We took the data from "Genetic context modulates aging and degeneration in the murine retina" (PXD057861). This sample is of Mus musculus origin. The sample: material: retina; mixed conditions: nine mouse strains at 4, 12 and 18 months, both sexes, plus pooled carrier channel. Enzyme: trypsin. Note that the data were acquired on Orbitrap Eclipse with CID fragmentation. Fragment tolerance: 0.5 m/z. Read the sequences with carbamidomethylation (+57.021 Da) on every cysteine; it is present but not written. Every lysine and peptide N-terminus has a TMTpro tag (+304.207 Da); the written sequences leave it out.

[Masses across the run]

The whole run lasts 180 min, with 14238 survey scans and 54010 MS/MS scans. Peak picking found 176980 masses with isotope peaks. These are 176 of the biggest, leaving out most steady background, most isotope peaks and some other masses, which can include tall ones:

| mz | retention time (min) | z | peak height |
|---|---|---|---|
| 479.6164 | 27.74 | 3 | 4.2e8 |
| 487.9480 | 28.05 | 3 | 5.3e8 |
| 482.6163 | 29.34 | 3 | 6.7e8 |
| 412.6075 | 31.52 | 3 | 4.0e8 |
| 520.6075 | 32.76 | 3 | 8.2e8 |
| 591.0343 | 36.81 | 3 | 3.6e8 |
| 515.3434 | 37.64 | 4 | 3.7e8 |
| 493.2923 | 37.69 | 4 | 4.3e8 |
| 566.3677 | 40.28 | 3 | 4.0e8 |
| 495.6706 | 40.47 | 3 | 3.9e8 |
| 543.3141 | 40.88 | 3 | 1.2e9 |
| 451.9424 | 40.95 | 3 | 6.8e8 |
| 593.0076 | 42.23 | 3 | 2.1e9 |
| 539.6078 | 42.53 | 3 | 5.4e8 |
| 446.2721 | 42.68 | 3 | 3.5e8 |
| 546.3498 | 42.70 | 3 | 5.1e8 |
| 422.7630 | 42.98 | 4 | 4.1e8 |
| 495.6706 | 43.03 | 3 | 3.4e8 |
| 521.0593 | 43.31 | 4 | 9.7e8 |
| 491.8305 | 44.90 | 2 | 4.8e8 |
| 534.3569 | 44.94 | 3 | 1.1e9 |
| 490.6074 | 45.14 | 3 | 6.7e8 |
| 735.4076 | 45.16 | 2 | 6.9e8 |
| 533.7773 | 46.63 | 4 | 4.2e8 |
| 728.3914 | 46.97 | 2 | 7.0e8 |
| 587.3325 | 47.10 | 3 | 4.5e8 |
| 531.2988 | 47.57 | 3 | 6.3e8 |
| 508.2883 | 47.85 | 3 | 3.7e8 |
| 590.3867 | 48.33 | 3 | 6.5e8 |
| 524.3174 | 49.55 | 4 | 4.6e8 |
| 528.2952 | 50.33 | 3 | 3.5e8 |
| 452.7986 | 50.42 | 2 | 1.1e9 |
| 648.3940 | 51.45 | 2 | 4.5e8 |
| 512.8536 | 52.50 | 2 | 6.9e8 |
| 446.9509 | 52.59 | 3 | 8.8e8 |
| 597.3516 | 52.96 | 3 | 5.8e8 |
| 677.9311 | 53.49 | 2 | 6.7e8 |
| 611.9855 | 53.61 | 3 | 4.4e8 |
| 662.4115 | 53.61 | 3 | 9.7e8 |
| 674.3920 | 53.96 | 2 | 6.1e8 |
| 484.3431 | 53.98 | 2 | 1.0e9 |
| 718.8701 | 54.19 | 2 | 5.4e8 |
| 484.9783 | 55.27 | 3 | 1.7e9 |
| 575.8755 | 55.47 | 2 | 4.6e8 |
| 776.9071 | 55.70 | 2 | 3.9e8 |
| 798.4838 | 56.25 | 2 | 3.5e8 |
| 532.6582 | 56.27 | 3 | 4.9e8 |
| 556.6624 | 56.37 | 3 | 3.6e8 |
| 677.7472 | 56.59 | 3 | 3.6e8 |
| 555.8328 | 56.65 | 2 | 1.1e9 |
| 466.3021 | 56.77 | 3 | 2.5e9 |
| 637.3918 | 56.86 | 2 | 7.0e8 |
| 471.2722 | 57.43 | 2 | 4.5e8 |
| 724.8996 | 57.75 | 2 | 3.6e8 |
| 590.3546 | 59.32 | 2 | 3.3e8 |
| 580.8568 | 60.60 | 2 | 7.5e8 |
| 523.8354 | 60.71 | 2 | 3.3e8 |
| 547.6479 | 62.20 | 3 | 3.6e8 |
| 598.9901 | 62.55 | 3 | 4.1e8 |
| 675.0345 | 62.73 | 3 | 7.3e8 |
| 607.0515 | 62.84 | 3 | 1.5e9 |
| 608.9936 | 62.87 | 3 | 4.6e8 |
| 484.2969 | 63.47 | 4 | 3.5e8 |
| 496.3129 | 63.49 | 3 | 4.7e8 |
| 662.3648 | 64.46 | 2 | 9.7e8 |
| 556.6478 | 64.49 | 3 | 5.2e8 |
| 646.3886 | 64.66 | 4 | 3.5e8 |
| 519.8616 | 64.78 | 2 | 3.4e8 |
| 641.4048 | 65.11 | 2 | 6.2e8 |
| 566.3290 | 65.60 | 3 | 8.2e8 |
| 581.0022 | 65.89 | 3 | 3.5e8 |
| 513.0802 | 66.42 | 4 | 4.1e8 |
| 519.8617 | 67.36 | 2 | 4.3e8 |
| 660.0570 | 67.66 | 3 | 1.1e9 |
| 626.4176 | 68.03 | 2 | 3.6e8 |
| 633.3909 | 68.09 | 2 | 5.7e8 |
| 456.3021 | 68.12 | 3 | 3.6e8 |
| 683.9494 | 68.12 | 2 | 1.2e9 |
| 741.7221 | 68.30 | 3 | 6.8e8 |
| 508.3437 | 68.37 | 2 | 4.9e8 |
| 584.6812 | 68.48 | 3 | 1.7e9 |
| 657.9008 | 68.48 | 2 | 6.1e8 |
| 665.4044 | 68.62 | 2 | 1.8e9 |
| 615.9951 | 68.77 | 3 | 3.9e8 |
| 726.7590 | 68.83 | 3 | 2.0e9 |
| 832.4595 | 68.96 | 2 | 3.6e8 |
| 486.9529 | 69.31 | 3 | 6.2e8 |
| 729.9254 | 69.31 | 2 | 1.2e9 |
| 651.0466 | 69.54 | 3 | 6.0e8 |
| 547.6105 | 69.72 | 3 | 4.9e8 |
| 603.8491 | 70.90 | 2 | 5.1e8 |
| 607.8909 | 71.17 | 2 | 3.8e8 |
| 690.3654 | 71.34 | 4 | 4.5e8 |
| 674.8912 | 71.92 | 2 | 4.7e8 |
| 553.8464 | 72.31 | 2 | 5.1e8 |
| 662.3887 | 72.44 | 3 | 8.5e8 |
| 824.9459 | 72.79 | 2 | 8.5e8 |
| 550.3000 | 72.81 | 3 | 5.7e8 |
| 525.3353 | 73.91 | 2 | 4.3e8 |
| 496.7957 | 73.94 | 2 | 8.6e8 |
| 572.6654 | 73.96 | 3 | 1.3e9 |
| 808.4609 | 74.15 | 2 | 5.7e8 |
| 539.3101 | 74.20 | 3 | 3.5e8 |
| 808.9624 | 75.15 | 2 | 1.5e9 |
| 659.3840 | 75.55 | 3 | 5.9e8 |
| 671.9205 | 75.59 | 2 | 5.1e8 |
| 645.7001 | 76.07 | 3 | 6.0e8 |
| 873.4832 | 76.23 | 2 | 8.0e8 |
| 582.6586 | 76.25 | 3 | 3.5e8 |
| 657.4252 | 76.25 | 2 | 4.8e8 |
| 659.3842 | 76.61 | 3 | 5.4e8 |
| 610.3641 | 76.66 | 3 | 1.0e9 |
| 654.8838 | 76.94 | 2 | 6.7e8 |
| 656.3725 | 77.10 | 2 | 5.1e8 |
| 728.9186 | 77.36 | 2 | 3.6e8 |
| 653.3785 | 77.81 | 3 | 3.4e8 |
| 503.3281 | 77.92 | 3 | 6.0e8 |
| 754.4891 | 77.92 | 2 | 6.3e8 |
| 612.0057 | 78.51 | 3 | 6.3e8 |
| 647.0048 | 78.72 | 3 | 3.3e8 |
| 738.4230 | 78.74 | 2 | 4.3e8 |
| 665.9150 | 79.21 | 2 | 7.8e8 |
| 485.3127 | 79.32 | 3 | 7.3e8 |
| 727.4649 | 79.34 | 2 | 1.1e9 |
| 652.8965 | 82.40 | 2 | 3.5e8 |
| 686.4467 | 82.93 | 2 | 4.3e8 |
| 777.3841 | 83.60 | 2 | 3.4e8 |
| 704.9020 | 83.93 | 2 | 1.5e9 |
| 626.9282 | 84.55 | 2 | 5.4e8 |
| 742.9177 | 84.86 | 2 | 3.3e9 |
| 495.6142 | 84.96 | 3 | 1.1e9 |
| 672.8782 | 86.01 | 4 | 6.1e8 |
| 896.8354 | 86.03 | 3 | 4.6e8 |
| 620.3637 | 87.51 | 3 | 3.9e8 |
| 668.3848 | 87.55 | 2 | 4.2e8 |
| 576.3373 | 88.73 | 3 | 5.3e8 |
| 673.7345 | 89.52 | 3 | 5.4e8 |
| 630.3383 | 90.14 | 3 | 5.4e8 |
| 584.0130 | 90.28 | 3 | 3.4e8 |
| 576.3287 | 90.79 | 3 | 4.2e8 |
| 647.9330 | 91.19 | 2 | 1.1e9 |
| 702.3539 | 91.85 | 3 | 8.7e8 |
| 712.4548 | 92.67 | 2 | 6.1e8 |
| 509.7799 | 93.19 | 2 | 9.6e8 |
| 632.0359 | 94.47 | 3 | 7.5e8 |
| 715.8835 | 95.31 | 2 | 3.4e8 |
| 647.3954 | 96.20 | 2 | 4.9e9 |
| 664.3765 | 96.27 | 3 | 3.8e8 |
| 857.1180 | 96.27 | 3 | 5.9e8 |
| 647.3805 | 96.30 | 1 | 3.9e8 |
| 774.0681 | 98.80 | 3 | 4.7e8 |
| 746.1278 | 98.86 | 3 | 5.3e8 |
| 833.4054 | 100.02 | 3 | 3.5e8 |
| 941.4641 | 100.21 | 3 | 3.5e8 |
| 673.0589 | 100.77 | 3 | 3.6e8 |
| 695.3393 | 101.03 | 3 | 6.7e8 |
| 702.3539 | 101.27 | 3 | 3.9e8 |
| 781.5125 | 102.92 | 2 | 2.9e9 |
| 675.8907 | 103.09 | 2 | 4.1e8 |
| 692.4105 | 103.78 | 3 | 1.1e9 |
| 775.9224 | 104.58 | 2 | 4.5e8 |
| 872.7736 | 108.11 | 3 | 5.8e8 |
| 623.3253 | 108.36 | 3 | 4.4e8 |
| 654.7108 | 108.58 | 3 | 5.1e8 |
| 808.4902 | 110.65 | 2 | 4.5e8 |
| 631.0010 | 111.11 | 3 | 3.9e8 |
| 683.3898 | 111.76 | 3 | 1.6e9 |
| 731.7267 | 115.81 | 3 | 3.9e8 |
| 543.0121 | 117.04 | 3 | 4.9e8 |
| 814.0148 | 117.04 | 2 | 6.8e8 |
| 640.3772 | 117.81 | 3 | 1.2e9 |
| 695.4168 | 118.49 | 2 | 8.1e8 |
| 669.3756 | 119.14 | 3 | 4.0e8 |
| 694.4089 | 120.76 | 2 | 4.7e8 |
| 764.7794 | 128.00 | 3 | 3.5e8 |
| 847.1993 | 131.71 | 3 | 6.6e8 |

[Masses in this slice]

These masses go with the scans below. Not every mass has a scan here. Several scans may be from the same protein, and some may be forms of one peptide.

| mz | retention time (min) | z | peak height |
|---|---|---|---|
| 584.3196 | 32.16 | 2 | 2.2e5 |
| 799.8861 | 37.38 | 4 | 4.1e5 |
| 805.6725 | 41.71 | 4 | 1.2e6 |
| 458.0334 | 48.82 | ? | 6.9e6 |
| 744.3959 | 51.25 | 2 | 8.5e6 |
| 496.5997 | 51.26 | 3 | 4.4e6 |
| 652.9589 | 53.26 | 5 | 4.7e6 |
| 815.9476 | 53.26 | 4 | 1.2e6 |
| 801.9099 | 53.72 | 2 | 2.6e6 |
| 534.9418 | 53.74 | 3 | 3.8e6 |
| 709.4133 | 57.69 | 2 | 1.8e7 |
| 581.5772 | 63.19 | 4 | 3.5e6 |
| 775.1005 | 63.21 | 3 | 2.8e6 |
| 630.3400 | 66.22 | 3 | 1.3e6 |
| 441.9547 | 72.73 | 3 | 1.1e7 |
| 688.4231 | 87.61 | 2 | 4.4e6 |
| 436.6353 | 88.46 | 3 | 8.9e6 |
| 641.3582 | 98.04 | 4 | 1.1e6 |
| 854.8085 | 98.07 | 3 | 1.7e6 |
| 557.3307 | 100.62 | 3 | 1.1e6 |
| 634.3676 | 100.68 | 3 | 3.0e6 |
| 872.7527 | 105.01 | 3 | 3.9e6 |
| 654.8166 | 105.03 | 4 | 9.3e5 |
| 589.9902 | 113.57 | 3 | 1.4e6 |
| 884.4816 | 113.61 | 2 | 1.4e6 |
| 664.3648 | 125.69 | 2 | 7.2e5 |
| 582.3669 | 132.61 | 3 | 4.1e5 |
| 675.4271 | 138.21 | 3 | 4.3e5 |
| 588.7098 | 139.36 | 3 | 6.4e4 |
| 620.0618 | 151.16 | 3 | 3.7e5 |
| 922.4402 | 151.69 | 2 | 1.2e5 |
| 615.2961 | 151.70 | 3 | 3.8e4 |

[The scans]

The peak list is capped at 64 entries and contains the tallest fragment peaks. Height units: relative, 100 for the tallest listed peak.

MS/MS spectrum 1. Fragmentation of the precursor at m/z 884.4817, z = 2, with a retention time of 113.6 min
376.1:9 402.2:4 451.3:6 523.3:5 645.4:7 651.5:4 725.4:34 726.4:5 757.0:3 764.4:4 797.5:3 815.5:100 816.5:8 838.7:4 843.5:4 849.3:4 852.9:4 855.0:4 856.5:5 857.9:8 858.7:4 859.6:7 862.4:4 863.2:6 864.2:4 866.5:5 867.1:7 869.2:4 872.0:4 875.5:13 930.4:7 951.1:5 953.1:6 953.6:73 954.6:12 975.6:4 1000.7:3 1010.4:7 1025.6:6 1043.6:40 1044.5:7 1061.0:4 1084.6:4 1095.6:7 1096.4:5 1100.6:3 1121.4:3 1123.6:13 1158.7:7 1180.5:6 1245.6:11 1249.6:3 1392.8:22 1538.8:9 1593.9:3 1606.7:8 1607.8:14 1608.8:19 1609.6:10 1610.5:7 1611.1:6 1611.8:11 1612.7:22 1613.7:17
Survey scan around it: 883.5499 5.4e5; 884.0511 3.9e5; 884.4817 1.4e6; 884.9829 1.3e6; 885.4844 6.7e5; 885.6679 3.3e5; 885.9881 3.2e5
Peak assignments:
b1+	376.1
y4+	402.2
b2+	523.3
y7+	645.4
b4+	725.4
b4+ isotope	726.4
y9-H2O+	797.5
y9+	815.5
y9+ isotope	816.5
b5+	838.7
precursor-H2O++	875.5
y10+	930.4
b6+	953.6
b6+ isotope	954.6
b7+	1010.4
y11-H2O+	1025.6
y11+	1043.6
y11+ isotope	1044.5
a8+	1095.6
b8+	1123.6
y12+	1158.7
b9+	1180.5
y13+	1245.6
b10-H2O+	1249.6
y14+	1392.8
b14+	1593.9
ID: AFSDLDGIGSVLGGR (0.99)

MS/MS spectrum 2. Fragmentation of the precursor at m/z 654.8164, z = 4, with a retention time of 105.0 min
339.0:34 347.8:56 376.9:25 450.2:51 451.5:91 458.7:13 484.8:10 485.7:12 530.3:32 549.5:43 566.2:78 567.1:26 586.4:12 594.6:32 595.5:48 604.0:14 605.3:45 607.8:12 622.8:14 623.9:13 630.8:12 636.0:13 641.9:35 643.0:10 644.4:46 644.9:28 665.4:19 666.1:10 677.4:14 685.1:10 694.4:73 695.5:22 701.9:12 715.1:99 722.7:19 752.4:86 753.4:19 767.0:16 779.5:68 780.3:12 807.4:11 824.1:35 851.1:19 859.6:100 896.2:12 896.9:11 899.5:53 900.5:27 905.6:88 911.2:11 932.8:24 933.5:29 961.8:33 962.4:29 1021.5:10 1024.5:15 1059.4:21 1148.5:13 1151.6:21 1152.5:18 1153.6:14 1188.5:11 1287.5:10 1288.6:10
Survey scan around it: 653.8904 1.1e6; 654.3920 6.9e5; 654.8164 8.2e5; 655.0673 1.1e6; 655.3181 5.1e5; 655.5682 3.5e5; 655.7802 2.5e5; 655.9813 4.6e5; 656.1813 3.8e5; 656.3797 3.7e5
Peak assignments:
y3++	347.8
y1+	451.5
y5++	485.7
y2+	566.2
y2+ isotope	567.1
b3+	605.3
y7++	607.8
b8++	644.4
y8++	665.4
y3-NH3+	677.4
y3+	694.4
y3+ isotope	695.5
b9++	701.9
y9++	715.1
b4+	752.4
b4+ isotope	753.4
y10++	779.5
y4+	807.4
b11++	824.1
y11++	859.6
b5+	899.5
b5+ isotope	900.5
b12++	905.6
y12++	932.8
b13++	961.8
b6+	1059.4
b7+	1188.5
b8+	1287.5
b8+ isotope	1288.6
ID: GNEFFCEVDEDYIQDK (0.99)

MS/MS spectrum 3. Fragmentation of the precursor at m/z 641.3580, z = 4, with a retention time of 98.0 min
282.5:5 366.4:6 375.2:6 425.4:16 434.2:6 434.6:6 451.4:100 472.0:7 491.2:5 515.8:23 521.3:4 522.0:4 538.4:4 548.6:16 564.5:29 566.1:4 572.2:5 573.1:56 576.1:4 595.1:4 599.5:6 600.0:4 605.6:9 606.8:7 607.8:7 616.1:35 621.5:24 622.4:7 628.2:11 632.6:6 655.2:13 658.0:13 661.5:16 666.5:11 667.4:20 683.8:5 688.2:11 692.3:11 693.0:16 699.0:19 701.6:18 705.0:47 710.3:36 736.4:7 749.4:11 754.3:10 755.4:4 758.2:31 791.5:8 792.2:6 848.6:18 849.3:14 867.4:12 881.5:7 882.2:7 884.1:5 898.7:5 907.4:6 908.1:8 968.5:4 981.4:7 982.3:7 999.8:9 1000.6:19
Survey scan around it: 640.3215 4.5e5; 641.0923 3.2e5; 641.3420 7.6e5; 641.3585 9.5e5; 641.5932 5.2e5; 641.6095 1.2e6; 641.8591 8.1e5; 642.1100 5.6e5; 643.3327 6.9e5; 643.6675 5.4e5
Peak assignments:
y1+	451.4
y7++	515.8
y2+	564.5
y9++	616.1
y3+	621.5
y3+ isotope	622.4
y10++	666.5
y11++ or b10++	710.3
b4-H2O+	736.4
y4+	749.4
b4+	754.3
b4+ isotope	755.4
b11-H2O++	758.2
y12++	791.5
y13++	848.6
b5+	867.4
ID: STCTINYSTSLPLAQGIK (0.99)

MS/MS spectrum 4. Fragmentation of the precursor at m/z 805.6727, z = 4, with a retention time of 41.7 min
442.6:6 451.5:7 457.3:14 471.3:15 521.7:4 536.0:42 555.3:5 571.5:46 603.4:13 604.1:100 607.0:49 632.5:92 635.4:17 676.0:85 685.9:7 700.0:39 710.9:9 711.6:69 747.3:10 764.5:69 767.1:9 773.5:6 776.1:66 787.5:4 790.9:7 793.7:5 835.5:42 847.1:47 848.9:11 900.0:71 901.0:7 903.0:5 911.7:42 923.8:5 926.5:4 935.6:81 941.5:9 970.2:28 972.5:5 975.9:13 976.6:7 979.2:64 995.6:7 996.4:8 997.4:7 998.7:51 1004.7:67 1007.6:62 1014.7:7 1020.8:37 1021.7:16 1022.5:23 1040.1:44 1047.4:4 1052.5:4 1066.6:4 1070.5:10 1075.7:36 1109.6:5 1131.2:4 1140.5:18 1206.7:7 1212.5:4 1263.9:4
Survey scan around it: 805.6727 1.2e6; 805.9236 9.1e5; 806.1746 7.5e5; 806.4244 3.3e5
Peak assignments:
y1+	451.5
b6++	471.3
b7++	536.0
y4++	555.3
b8++	571.5
y5++	604.1
b9++	607.0
y6++	632.5
b10++	635.4
b11++	700.0
b4+	747.3
b12++	764.5
y9++	776.1
b5-NH3+	787.5
b14++	835.5
y11++	847.1
y20+++	848.9
b15++	900.0
y12++	911.7
b16-H2O++	926.5
b16++	935.6
b6+	941.5
b17-H2O++	970.2
y13++	975.9
b17++	979.2
y14++	1004.7
b18++	1007.6
y15++	1040.1
b7-H2O+	1052.5
b7+	1070.5
y16++	1075.7
y4+	1109.6
y17++	1140.5
y5+	1206.7
b9+	1212.5
y6+	1263.9
ID: NQEAGHEAAGEEAAEASGPPEKK (0.99)

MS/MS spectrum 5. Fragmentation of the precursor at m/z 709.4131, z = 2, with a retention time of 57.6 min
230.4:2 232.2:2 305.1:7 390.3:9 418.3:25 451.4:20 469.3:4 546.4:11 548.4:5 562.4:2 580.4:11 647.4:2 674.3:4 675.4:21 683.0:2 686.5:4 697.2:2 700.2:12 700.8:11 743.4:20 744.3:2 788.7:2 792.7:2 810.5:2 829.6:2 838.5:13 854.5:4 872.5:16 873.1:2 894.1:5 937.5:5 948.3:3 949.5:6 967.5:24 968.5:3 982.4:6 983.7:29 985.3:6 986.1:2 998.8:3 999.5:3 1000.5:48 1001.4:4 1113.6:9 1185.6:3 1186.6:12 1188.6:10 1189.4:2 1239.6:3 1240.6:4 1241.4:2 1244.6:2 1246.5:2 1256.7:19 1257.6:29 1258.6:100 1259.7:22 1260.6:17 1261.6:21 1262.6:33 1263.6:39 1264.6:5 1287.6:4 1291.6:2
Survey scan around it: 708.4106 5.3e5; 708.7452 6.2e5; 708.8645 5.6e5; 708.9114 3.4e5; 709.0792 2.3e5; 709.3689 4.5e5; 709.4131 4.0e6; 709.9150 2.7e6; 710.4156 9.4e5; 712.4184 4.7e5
Peak assignments:
y1+	451.4
y2+	580.4
b4+	675.4
precursor-H2O++	700.2
y3+	743.4
y3+ isotope	744.3
b5+	838.5
b6-H2O+	949.5
b6+	967.5
b6+ isotope	968.5
ID: ADALYEK (0.35); AIADYEK (0.15)
Another sequence also explains some of the peaks.

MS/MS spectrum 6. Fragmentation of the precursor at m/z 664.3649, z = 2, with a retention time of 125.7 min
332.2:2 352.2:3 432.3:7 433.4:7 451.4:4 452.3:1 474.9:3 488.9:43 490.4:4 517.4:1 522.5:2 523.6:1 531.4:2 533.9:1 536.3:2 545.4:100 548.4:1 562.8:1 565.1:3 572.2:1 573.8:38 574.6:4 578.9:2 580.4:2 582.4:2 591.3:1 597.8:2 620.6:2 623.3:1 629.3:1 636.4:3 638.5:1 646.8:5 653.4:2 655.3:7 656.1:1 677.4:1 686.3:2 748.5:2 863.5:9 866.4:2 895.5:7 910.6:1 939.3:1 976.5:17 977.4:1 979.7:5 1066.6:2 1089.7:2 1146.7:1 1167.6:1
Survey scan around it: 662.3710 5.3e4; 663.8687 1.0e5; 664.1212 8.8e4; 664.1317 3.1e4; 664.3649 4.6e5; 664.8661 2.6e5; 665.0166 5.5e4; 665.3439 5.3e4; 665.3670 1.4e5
Peak assignments:
y3+	352.2
b1+	433.4
y5+	580.4
b4+	748.5
b5+	863.5
y8+	895.5
b6+	976.5
b6+ isotope	977.4
ID: QPFADLIGY (0.90)

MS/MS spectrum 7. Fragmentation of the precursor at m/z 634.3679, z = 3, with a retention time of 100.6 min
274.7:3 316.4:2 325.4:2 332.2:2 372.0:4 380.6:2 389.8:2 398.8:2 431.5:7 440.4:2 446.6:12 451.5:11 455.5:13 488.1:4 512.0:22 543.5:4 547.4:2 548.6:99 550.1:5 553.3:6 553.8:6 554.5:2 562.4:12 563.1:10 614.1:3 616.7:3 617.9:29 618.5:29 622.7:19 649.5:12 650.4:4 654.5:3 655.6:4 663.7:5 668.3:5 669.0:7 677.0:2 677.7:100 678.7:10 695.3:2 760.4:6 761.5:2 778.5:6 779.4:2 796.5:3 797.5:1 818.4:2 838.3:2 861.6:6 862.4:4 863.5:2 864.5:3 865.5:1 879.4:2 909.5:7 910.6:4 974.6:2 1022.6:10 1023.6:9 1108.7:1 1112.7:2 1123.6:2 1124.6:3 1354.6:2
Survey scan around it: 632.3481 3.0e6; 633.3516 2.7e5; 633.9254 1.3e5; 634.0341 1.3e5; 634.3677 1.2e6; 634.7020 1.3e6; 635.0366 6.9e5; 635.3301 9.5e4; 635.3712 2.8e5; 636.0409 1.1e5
Peak assignments:
y2++	274.7
y5++	440.4
b5++	455.5
b6++	512.0
y2+	548.6
b7++	562.4
b8-H2O++	617.9
y3+	649.5
y3+ isotope	650.4
b9++	677.7
y4-H2O+	760.4
b4+	796.5
b4+ isotope	797.5
y5+	879.4
b5+	909.5
b5+ isotope	910.6
b6+	1022.6
b7+	1123.6
ID: DFQTLLTETPK (0.99)

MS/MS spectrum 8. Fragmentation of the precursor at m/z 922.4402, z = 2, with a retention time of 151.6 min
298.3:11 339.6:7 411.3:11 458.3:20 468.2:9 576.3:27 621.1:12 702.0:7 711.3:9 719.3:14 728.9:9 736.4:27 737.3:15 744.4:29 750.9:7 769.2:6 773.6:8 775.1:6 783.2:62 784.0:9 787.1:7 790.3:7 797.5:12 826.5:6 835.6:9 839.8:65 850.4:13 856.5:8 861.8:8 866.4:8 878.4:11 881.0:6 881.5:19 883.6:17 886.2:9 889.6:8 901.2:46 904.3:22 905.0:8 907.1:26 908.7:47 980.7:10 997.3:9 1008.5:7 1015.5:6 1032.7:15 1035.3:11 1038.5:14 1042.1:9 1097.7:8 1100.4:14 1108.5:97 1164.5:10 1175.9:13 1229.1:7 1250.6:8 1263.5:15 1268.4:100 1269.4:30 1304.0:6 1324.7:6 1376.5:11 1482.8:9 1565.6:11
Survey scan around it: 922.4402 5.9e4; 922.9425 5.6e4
Peak assignments:
b1+	468.2
y5+	576.3
y6+	736.4
y6+ isotope	737.3
b3+	744.4
y7+	883.6
b4+	904.3
y9+	1100.4
b6+	1108.5
b7-H2O+	1250.6
b7+	1268.4
b7+ isotope	1269.4
y11+	1376.5
b10+	1565.6
ID: YYLCGFCPAELF (0.99)

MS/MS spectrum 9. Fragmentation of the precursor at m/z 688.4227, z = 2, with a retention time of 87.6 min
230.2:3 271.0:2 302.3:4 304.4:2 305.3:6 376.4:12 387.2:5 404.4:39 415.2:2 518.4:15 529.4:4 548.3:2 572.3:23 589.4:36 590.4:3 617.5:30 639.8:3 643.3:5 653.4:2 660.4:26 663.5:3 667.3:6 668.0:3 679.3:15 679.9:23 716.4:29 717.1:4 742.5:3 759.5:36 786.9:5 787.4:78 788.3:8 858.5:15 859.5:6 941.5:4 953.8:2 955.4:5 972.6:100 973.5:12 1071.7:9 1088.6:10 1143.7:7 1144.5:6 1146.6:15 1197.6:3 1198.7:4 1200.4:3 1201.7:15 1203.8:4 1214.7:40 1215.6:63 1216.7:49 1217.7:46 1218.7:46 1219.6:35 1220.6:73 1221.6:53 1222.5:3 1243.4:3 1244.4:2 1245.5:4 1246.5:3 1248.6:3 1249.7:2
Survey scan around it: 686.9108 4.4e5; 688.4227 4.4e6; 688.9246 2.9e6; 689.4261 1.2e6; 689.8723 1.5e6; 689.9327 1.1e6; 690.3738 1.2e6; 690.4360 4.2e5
Peak assignments:
a1+	376.4
b1+	404.4
b2+	518.4
y5-NH3+	572.3
y5+	589.4
y5+ isotope	590.4
b3+	617.5
y6-NH3+	643.3
y6+	660.4
precursor-H2O++	679.3
b4+	716.4
y7-NH3+	742.5
y7+	759.5
b5+	787.4
b5+ isotope	788.3
y8+	858.5
y8+ isotope	859.5
b7+	941.5
y9+	972.6
y9+ isotope	973.5
b8-NH3+	1071.7
b8+	1088.6
b9+	1201.7
ID: VNVVAPGFIR (0.99)

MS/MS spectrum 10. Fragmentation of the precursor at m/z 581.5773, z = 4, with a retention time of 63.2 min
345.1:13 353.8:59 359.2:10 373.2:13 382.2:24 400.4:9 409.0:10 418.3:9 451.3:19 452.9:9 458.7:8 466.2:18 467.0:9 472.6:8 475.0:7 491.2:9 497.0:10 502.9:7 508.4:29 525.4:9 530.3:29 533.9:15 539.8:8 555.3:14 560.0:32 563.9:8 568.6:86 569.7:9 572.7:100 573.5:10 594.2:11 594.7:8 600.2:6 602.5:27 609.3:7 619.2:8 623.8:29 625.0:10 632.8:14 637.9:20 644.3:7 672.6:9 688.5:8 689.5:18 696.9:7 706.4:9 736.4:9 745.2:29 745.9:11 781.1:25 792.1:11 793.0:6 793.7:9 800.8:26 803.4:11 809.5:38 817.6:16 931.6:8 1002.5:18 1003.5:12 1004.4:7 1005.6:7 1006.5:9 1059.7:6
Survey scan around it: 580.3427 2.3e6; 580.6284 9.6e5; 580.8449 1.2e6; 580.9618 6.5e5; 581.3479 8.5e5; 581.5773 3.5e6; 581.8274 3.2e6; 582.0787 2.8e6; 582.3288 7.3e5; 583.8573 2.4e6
Peak assignments:
y4++	353.8
y5++	382.2
b1+	418.3
y1+	451.3
y2+	508.4
y9++	525.4
y10-H2O++	560.0
y10++	568.6
b3+	602.5
y3+	609.3
y11++	632.8
b9++	637.9
b4+	689.5
y12++	696.9
y4+	706.4
b12-H2O++	736.4
b13++	781.1
b14++	809.5
b5+	817.6
b6+	931.6
b7+	1059.7
ID: LALSQNQQSSGAAGPTGK (0.99)

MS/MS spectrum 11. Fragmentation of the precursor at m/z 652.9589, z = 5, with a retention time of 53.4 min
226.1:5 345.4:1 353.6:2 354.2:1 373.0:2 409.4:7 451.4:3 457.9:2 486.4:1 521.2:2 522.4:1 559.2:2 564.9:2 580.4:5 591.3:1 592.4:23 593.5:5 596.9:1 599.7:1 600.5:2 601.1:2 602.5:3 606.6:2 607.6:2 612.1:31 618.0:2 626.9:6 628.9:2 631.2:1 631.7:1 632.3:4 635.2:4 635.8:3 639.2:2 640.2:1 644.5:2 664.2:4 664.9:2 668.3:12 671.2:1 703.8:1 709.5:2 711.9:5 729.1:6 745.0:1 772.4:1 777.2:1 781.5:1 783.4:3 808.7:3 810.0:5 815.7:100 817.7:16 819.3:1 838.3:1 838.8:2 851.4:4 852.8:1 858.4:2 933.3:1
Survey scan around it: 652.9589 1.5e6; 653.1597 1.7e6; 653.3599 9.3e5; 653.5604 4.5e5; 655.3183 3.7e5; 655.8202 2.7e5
Peak assignments:
y1+	451.4
b2+	521.2
y2+	580.4
b3+	592.4
b3+ isotope	593.5
y7++	729.1
y13+++	815.7
b5+	817.7
ID: TDAPQPDVKDEEGKEEEK (0.99)

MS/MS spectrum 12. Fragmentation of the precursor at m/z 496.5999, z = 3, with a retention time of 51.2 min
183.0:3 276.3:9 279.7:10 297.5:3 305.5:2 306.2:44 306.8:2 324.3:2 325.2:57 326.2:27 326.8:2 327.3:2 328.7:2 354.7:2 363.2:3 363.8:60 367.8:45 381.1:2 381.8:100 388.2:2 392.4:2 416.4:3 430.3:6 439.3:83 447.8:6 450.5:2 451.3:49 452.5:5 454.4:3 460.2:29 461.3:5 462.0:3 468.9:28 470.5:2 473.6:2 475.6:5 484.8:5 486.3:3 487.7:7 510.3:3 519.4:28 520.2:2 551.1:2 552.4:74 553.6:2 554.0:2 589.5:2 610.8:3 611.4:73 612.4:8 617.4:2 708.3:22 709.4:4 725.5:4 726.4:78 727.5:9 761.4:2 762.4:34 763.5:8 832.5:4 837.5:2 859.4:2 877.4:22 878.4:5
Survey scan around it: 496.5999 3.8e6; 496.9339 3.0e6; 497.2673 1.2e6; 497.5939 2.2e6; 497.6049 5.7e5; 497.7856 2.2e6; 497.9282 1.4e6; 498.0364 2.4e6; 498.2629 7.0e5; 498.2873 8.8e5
Peak assignments:
y2++	306.2
b3++	325.2
y3++	363.8
b4++	381.8
b5-H2O++	430.3
b5++	439.3
y1+	451.3
y1+ isotope	452.5
y5-NH3++ or y5-H2O++	460.2
y5++	468.9
b6-H2O++	510.3
b6++	519.4
b2+	552.4
y2+	611.4
y2+ isotope	612.4
y3-H2O+	708.3
y3+	726.4
y3+ isotope	727.5
b4+	762.4
b4+ isotope	763.5
b5+	877.4
b5+ isotope	878.4
ID: SCPLDCK (0.95)

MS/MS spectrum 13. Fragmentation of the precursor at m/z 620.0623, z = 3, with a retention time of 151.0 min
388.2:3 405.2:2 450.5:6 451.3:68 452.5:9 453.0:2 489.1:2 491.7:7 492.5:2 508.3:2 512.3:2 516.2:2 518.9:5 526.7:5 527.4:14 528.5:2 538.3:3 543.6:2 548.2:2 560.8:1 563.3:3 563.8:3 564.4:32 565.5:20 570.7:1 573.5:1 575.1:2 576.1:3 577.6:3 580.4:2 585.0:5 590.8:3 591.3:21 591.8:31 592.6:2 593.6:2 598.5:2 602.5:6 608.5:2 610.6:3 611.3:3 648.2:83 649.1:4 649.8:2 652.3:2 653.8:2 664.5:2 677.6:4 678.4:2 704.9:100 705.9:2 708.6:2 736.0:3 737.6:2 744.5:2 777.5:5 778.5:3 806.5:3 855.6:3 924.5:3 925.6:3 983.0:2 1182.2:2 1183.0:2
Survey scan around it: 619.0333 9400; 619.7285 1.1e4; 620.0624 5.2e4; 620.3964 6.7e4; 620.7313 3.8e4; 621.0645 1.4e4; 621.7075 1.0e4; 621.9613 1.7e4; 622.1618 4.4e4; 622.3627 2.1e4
Peak assignments:
y1+	451.3
y1+ isotope	452.5
y2+	564.4
b8++	591.8
b9++	648.2
b3+	664.5
y3+	677.6
y3+ isotope	678.4
b10++	704.9
b4+	777.5
b4+ isotope	778.5
y4+	806.5
b5+	924.5
ID: LFVLFGAEILK (0.99)

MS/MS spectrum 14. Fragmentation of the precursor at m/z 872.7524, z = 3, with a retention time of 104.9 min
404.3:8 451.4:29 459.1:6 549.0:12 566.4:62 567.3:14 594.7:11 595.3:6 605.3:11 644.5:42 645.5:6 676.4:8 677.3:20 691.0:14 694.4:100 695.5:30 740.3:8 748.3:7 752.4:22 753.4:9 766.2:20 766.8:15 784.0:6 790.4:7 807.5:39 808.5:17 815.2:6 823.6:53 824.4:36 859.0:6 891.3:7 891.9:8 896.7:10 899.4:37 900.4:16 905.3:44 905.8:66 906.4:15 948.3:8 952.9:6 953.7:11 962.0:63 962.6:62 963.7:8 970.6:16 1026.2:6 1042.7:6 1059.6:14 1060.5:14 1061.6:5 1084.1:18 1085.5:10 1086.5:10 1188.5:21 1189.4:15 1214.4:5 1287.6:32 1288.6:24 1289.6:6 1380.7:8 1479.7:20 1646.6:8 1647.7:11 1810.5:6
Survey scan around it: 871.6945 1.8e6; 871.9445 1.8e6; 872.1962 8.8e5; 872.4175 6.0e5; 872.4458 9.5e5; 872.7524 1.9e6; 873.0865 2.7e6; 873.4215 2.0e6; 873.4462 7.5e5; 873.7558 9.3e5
The same neutral mass as scan 2, in a different charge state and at about the same time. Shared peaks include scan 2's b8+, b8++, b12++, b13++, y1+, y2+, y3+ and y4+.
Peak assignments:
y4++	404.3
y1+	451.4
y2+	566.4
y2+ isotope	567.3
b3+	605.3
b8++	644.5
y3-H2O+	676.4
y3-NH3+	677.3
y3+	694.4
y3+ isotope	695.5
b4+	752.4
b4+ isotope	753.4
b10++	766.2
y4-NH3+	790.4
y4+	807.5
y4+ isotope	808.5
b11++	823.6
b5+	899.4
b5+ isotope	900.4
b12++	905.8
b13-H2O++	952.9
b13++	962.0
y5+	970.6
b14++	1026.2
b6+	1059.6
y6+	1085.5
b7+	1188.5
b7+ isotope	1189.4
b8+	1287.6
b8+ isotope	1288.6
b11+	1646.6
ID: GNEFFCEVDEDYIQDK (0.99)

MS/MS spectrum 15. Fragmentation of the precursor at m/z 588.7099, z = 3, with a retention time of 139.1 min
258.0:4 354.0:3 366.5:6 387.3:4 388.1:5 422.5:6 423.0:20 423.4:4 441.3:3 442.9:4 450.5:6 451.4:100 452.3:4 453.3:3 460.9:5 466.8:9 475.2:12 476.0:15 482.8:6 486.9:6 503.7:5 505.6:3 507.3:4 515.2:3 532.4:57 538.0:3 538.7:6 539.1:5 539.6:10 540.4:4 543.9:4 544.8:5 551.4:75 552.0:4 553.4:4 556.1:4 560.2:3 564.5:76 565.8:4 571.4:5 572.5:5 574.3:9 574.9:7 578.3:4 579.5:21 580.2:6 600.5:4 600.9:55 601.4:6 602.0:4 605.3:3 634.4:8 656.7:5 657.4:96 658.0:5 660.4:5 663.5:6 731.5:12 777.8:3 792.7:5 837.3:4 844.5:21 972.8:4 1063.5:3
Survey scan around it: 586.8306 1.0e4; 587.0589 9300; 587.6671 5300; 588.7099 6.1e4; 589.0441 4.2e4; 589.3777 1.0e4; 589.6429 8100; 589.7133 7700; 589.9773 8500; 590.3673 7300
Peak assignments:
b5++	423.0
y1+	451.4
y1+ isotope	452.3
y5++	460.9
b7++	551.4
y2+	564.5
b8++	600.9
b9++	657.4
b3+	660.4
y3+	663.5
b4+	731.5
y4+	792.7
b5+	844.5
ID: LIEALQEVLK (0.99)

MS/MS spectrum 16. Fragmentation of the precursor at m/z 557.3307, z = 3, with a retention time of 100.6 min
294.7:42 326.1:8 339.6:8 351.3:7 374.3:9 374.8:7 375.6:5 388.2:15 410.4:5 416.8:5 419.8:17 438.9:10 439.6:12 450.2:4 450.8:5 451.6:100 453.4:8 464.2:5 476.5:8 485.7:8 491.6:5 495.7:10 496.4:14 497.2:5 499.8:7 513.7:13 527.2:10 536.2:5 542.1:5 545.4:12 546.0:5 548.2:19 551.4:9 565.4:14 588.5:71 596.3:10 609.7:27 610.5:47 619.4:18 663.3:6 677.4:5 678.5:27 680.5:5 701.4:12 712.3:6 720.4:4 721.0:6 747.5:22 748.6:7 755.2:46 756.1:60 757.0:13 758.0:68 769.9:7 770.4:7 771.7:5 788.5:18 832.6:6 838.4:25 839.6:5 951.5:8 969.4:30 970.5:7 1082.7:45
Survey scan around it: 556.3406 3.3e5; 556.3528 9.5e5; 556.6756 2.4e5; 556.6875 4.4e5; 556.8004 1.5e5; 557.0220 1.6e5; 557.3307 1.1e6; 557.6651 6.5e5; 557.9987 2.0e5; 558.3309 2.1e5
Peak assignments:
y2++	294.7
y3++	351.3
y4++	416.8
b4++	419.8
y1+	451.6
b5-H2O++	476.5
b5++	485.7
b6++	542.1
precursor-H2O+++	551.4
b2+	565.4
y2+	588.5
b7++	610.5
b3+	678.5
y3+	701.4
y4+	832.6
b4+	838.4
b4+ isotope	839.6
b5-H2O+	951.5
b5+	969.4
b5+ isotope	970.5
b6+	1082.7
ID: FLICMLHK (0.99)

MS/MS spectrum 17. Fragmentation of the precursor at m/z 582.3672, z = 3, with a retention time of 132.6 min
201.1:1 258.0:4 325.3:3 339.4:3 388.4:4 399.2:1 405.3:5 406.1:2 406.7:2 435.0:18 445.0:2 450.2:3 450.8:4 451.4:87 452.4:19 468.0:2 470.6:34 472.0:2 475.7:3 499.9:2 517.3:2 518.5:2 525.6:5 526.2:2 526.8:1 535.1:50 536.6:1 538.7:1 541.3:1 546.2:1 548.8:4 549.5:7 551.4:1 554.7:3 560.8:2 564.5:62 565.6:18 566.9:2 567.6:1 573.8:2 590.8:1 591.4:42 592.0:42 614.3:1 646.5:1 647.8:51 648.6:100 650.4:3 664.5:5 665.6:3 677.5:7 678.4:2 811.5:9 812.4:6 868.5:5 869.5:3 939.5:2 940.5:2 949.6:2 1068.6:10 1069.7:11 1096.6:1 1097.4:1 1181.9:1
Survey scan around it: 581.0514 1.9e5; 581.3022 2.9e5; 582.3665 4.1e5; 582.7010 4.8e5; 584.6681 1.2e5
Against scan 13, the neutral mass is about 113.09 Da lighter. The peaks in common include scan 13's y1+, y2+ and y3+. Shifted by that mass, divided by the ion's charge: that scan's b4+ to 664.5 (b3+ here), b5+ to 811.5 (b4+ here), b8++ to 535.1 (b7++ here), b9++ to 591.4 (b8++ here).
Peak assignments:
y3++	339.4
b5++	435.0
y1+	451.4
b6++	470.6
b7++	535.1
y2+	564.5
y2+ isotope	565.6
b8++	591.4
y9++ or b9++	647.8
b3+	664.5
b3+ isotope	665.6
y3+	677.5
y3+ isotope	678.4
b4+	811.5
b4+ isotope	812.4
b5+	868.5
b5+ isotope	869.5
b7+	1068.6
ID: FVLFGAEILK (0.99)

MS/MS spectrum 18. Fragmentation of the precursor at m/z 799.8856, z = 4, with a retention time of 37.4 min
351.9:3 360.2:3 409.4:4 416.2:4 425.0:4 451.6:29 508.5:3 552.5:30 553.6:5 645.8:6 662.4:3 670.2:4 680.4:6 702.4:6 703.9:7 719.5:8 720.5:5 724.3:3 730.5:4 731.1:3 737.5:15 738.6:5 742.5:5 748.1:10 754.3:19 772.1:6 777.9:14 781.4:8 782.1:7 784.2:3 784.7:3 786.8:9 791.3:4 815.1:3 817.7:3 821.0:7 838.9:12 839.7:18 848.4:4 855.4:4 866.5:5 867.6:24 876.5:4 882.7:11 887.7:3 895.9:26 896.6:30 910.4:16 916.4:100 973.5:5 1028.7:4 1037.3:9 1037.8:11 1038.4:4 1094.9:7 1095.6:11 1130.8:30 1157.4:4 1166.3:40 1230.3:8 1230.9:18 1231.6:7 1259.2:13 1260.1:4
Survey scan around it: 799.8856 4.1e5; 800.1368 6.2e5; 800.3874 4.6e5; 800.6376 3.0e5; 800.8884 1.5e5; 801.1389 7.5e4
Peak assignments:
y1+	451.6
y2+	552.5
y2+ isotope	553.6
y3+	680.4
y4-H2O+	719.5
y4+	737.5
y4+ isotope	738.6
b13++	781.4
b6+	817.7
b14++	838.9
y5+	866.5
b15++	867.6
b26+++	916.4
b19++	1037.8
b21++	1130.8
b22++	1166.3
b23++	1230.9
b24++	1259.2
ID: AQGGQASEEGADRN[Deamidated]GGPGEDAAEGQTK (0.95)

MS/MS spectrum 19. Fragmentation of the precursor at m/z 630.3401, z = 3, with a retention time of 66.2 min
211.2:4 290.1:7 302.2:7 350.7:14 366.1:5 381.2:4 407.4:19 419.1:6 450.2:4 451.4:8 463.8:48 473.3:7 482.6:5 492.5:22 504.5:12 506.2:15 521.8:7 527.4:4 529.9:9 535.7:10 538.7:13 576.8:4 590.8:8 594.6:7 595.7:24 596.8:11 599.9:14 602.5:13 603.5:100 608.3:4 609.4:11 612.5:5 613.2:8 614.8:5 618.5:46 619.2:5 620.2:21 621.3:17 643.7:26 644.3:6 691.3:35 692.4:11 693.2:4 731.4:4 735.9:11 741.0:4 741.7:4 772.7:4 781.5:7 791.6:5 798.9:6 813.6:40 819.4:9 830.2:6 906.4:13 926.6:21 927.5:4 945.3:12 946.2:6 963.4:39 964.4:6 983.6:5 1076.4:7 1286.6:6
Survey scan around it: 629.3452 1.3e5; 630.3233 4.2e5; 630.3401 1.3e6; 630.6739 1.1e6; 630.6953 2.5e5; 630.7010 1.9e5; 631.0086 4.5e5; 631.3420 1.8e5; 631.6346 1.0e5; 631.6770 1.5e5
Peak assignments:
y2+	290.1
b4++	350.7
b5++	407.4
y3+	419.1
b6++	463.8
y9-H2O++	473.3
b7++	492.5
b2+	504.5
y4+	506.2
y10-H2O++	529.9
b8++	535.7
y10++	538.7
b9-H2O++	590.8
y11++	595.7
b9++	599.9
b3+	603.5
y5+	620.2
y12++	643.7
y6+	691.3
b12++	735.9
b13-H2O++	791.6
b5+	813.6
y7+	819.4
y8+	906.4
b6+	926.6
b6+ isotope	927.5
y9+	963.4
y9+ isotope	964.4
b7+	983.6
y10+	1076.4
y12+	1286.6
ID: QAVPLIGSQANSEDR (0.99)

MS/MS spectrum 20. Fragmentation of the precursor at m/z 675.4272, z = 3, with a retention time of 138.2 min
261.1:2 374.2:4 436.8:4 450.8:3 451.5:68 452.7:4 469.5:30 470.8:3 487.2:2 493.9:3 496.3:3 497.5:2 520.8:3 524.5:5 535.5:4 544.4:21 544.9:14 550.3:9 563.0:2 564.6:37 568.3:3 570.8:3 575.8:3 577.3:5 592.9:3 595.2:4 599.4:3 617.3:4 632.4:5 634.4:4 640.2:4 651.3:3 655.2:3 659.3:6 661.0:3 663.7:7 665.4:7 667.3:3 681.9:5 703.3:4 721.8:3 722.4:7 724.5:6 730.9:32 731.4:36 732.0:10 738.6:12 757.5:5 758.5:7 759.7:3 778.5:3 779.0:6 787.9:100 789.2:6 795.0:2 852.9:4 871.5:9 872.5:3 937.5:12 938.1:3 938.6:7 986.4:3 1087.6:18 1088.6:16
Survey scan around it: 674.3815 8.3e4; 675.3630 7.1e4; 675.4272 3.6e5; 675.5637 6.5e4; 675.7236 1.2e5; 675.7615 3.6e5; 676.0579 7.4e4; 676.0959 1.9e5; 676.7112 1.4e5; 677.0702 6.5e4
Peak assignments:
y1+	451.5
y5++	469.5
b7++	544.4
y2+	564.6
y7++	577.3
b10++	731.4
y10-H2O++	738.6
b4+	758.5
b4+ isotope	759.7
b11++	787.9
b5+	871.5
b5+ isotope	872.5
y5+	937.5
b6+	986.4
b7+	1087.6
ID: LLQVLDTPYLLK (0.99)

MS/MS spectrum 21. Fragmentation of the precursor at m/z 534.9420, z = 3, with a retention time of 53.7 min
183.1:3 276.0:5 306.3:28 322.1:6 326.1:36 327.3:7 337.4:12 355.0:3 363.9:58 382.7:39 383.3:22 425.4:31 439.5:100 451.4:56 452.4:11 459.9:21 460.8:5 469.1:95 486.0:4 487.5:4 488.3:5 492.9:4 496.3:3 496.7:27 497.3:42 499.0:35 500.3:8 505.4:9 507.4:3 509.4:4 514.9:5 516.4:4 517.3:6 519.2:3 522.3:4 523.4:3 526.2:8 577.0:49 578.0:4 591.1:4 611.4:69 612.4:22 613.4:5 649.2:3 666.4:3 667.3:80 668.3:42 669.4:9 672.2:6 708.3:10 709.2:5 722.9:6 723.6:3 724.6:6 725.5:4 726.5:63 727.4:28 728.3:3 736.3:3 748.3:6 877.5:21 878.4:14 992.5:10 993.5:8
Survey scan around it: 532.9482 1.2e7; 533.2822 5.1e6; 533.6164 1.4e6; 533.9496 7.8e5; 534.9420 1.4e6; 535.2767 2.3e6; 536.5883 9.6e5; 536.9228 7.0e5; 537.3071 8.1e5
Relative to scan 12, this peptide measures about 115.03 Da heavier. Recurring here: that scan's y1+, y2+, y2++, y3+, y3++ and y5++. Moved by the same mass, divided by the ion's charge: scan 12's b2+ to 667.3 (b3+ here), b3++ to 382.7 (b4++ here), b4+ to 877.5 (b5+ here), b4++ to 439.5 (b5++ here), b5+ to 992.5 (b6+ here).
Peak assignments:
y2++	306.3
y3++	363.9
b4++	382.7
b5++	439.5
y1+	451.4
y1+ isotope	452.4
y5-H2O++	459.9
y5++	469.1
b6++	496.7
b2+	507.4
b7++	577.0
y2+	611.4
y2+ isotope	612.4
b3+	667.3
b3+ isotope	668.3
y3-H2O+	708.3
y3-H2O+ isotope	709.2
y3+	726.5
y3+ isotope	727.4
b5+	877.5
b5+ isotope	878.4
b6+	992.5
ID: DSCPLDCK (0.99)

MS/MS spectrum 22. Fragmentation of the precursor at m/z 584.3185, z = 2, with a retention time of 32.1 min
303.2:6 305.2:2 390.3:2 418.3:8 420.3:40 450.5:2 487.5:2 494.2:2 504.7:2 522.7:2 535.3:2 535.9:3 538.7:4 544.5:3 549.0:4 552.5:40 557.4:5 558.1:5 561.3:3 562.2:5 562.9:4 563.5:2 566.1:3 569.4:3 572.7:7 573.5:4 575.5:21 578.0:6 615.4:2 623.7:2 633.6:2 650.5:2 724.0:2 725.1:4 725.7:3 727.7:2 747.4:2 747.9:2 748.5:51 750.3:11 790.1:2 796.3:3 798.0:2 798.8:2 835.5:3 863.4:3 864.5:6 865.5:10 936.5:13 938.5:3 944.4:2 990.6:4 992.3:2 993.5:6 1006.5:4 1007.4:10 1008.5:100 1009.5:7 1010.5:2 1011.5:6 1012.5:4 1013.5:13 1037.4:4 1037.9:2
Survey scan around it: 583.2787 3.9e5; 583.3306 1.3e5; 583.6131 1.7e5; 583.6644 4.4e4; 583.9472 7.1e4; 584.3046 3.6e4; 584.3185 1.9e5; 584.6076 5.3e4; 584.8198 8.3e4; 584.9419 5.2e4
Peak assignments:
a1+	390.3
b1+	418.3
y4+	420.3
precursor-H2O++	575.5
b3-H2O+	615.4
b4+	748.5
y7+	750.3
b5+	835.5
b6+	936.5
b7+	993.5
ID: LSQDSTGR (0.98)

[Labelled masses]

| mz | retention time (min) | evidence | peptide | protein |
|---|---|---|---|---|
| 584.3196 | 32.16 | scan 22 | LSQDSTGR | Sms |
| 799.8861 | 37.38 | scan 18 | AQGGQASEEGADRN[Deamidated]GGPGEDAAEGQTK | Lyar |
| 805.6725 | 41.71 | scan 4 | NQEAGHEAAGEEAAEASGPPEKK | Lyar |
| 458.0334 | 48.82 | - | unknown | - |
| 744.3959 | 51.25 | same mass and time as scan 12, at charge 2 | SCPLDCK | Srsf3 |
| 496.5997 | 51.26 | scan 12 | SCPLDCK | Srsf3 |
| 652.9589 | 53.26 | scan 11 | TDAPQPDVKDEEGKEEEK | Canx |
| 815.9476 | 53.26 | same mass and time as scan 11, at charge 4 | TDAPQPDVKDEEGKEEEK | Canx |
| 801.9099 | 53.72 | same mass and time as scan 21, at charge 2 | DSCPLDCK | Srsf3 |
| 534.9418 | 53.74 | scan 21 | DSCPLDCK | Srsf3 |
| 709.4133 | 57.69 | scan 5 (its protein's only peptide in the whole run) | ADALYEK (only a guess) | Noa1, if the peptide is right (rests on one peptide) |
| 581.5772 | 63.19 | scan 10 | LALSQNQQSSGAAGPTGK | Luc7l3 |
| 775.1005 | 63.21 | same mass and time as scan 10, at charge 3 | LALSQNQQSSGAAGPTGK | Luc7l3 |
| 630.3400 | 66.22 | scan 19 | QAVPLIGSQANSEDR | Cdkn1b |
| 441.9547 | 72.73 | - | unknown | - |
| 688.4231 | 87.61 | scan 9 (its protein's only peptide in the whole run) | VNVVAPGFIR | Cbr4 (rests on one peptide) |
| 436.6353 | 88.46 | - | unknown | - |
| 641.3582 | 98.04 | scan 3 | STCTINYSTSLPLAQGIK | Aldh7a1 |
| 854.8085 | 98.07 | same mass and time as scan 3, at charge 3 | STCTINYSTSLPLAQGIK | Aldh7a1 |
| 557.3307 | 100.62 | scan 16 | FLICMLHK | Smarca5 (or a close relative) |
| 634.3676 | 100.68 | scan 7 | DFQTLLTETPK | Prom1 |
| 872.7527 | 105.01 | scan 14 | GNEFFCEVDEDYIQDK | Csnk2b |
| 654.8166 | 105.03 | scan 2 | GNEFFCEVDEDYIQDK | Csnk2b |
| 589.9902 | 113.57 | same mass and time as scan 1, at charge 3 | AFSDLDGIGSVLGGR | Prom1 |
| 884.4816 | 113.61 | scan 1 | AFSDLDGIGSVLGGR | Prom1 |
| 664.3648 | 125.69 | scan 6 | QPFADLIGY | Clta |
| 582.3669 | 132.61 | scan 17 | FVLFGAEILK | Taldo1 |
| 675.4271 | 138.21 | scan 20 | LLQVLDTPYLLK | Prom1 |
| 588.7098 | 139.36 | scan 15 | LIEALQEVLK | Cartpt (or a close relative) |
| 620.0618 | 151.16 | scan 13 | LFVLFGAEILK | Taldo1 |
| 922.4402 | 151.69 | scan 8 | YYLCGFCPAELF | Luc7l3 |
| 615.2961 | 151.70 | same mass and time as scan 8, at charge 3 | YYLCGFCPAELF | Luc7l3 |

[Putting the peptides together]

- Scans 1, 7 and 20: 3 peptides of Prominin-1 (Prom1, O54990). These scans cover residues 201-211, 227-241 and 525-536 of its 867 residues.
- Scans 4 and 18: 2 peptides of Cell growth-regulating nucleolar protein (Lyar, Q08288). These scans cover residues 223-245 and 247-273 of its 388 residues.
- Scans 8 and 10: 2 peptides of Luc7-like protein 3 (Luc7l3, Q5SUF2). These scans cover residues 37-48 and 107-124 of its 432 residues.
- Scans 12 and 21: 2 peptides of Serine/arginine-rich splicing factor 3 (Srsf3, P84104). These scans cover residues 4-11 of its 164 residues.
- Scans 13 and 17: 2 peptides of Transaldolase (Taldo1, Q93092). These scans cover residues 87-97 of its 337 residues.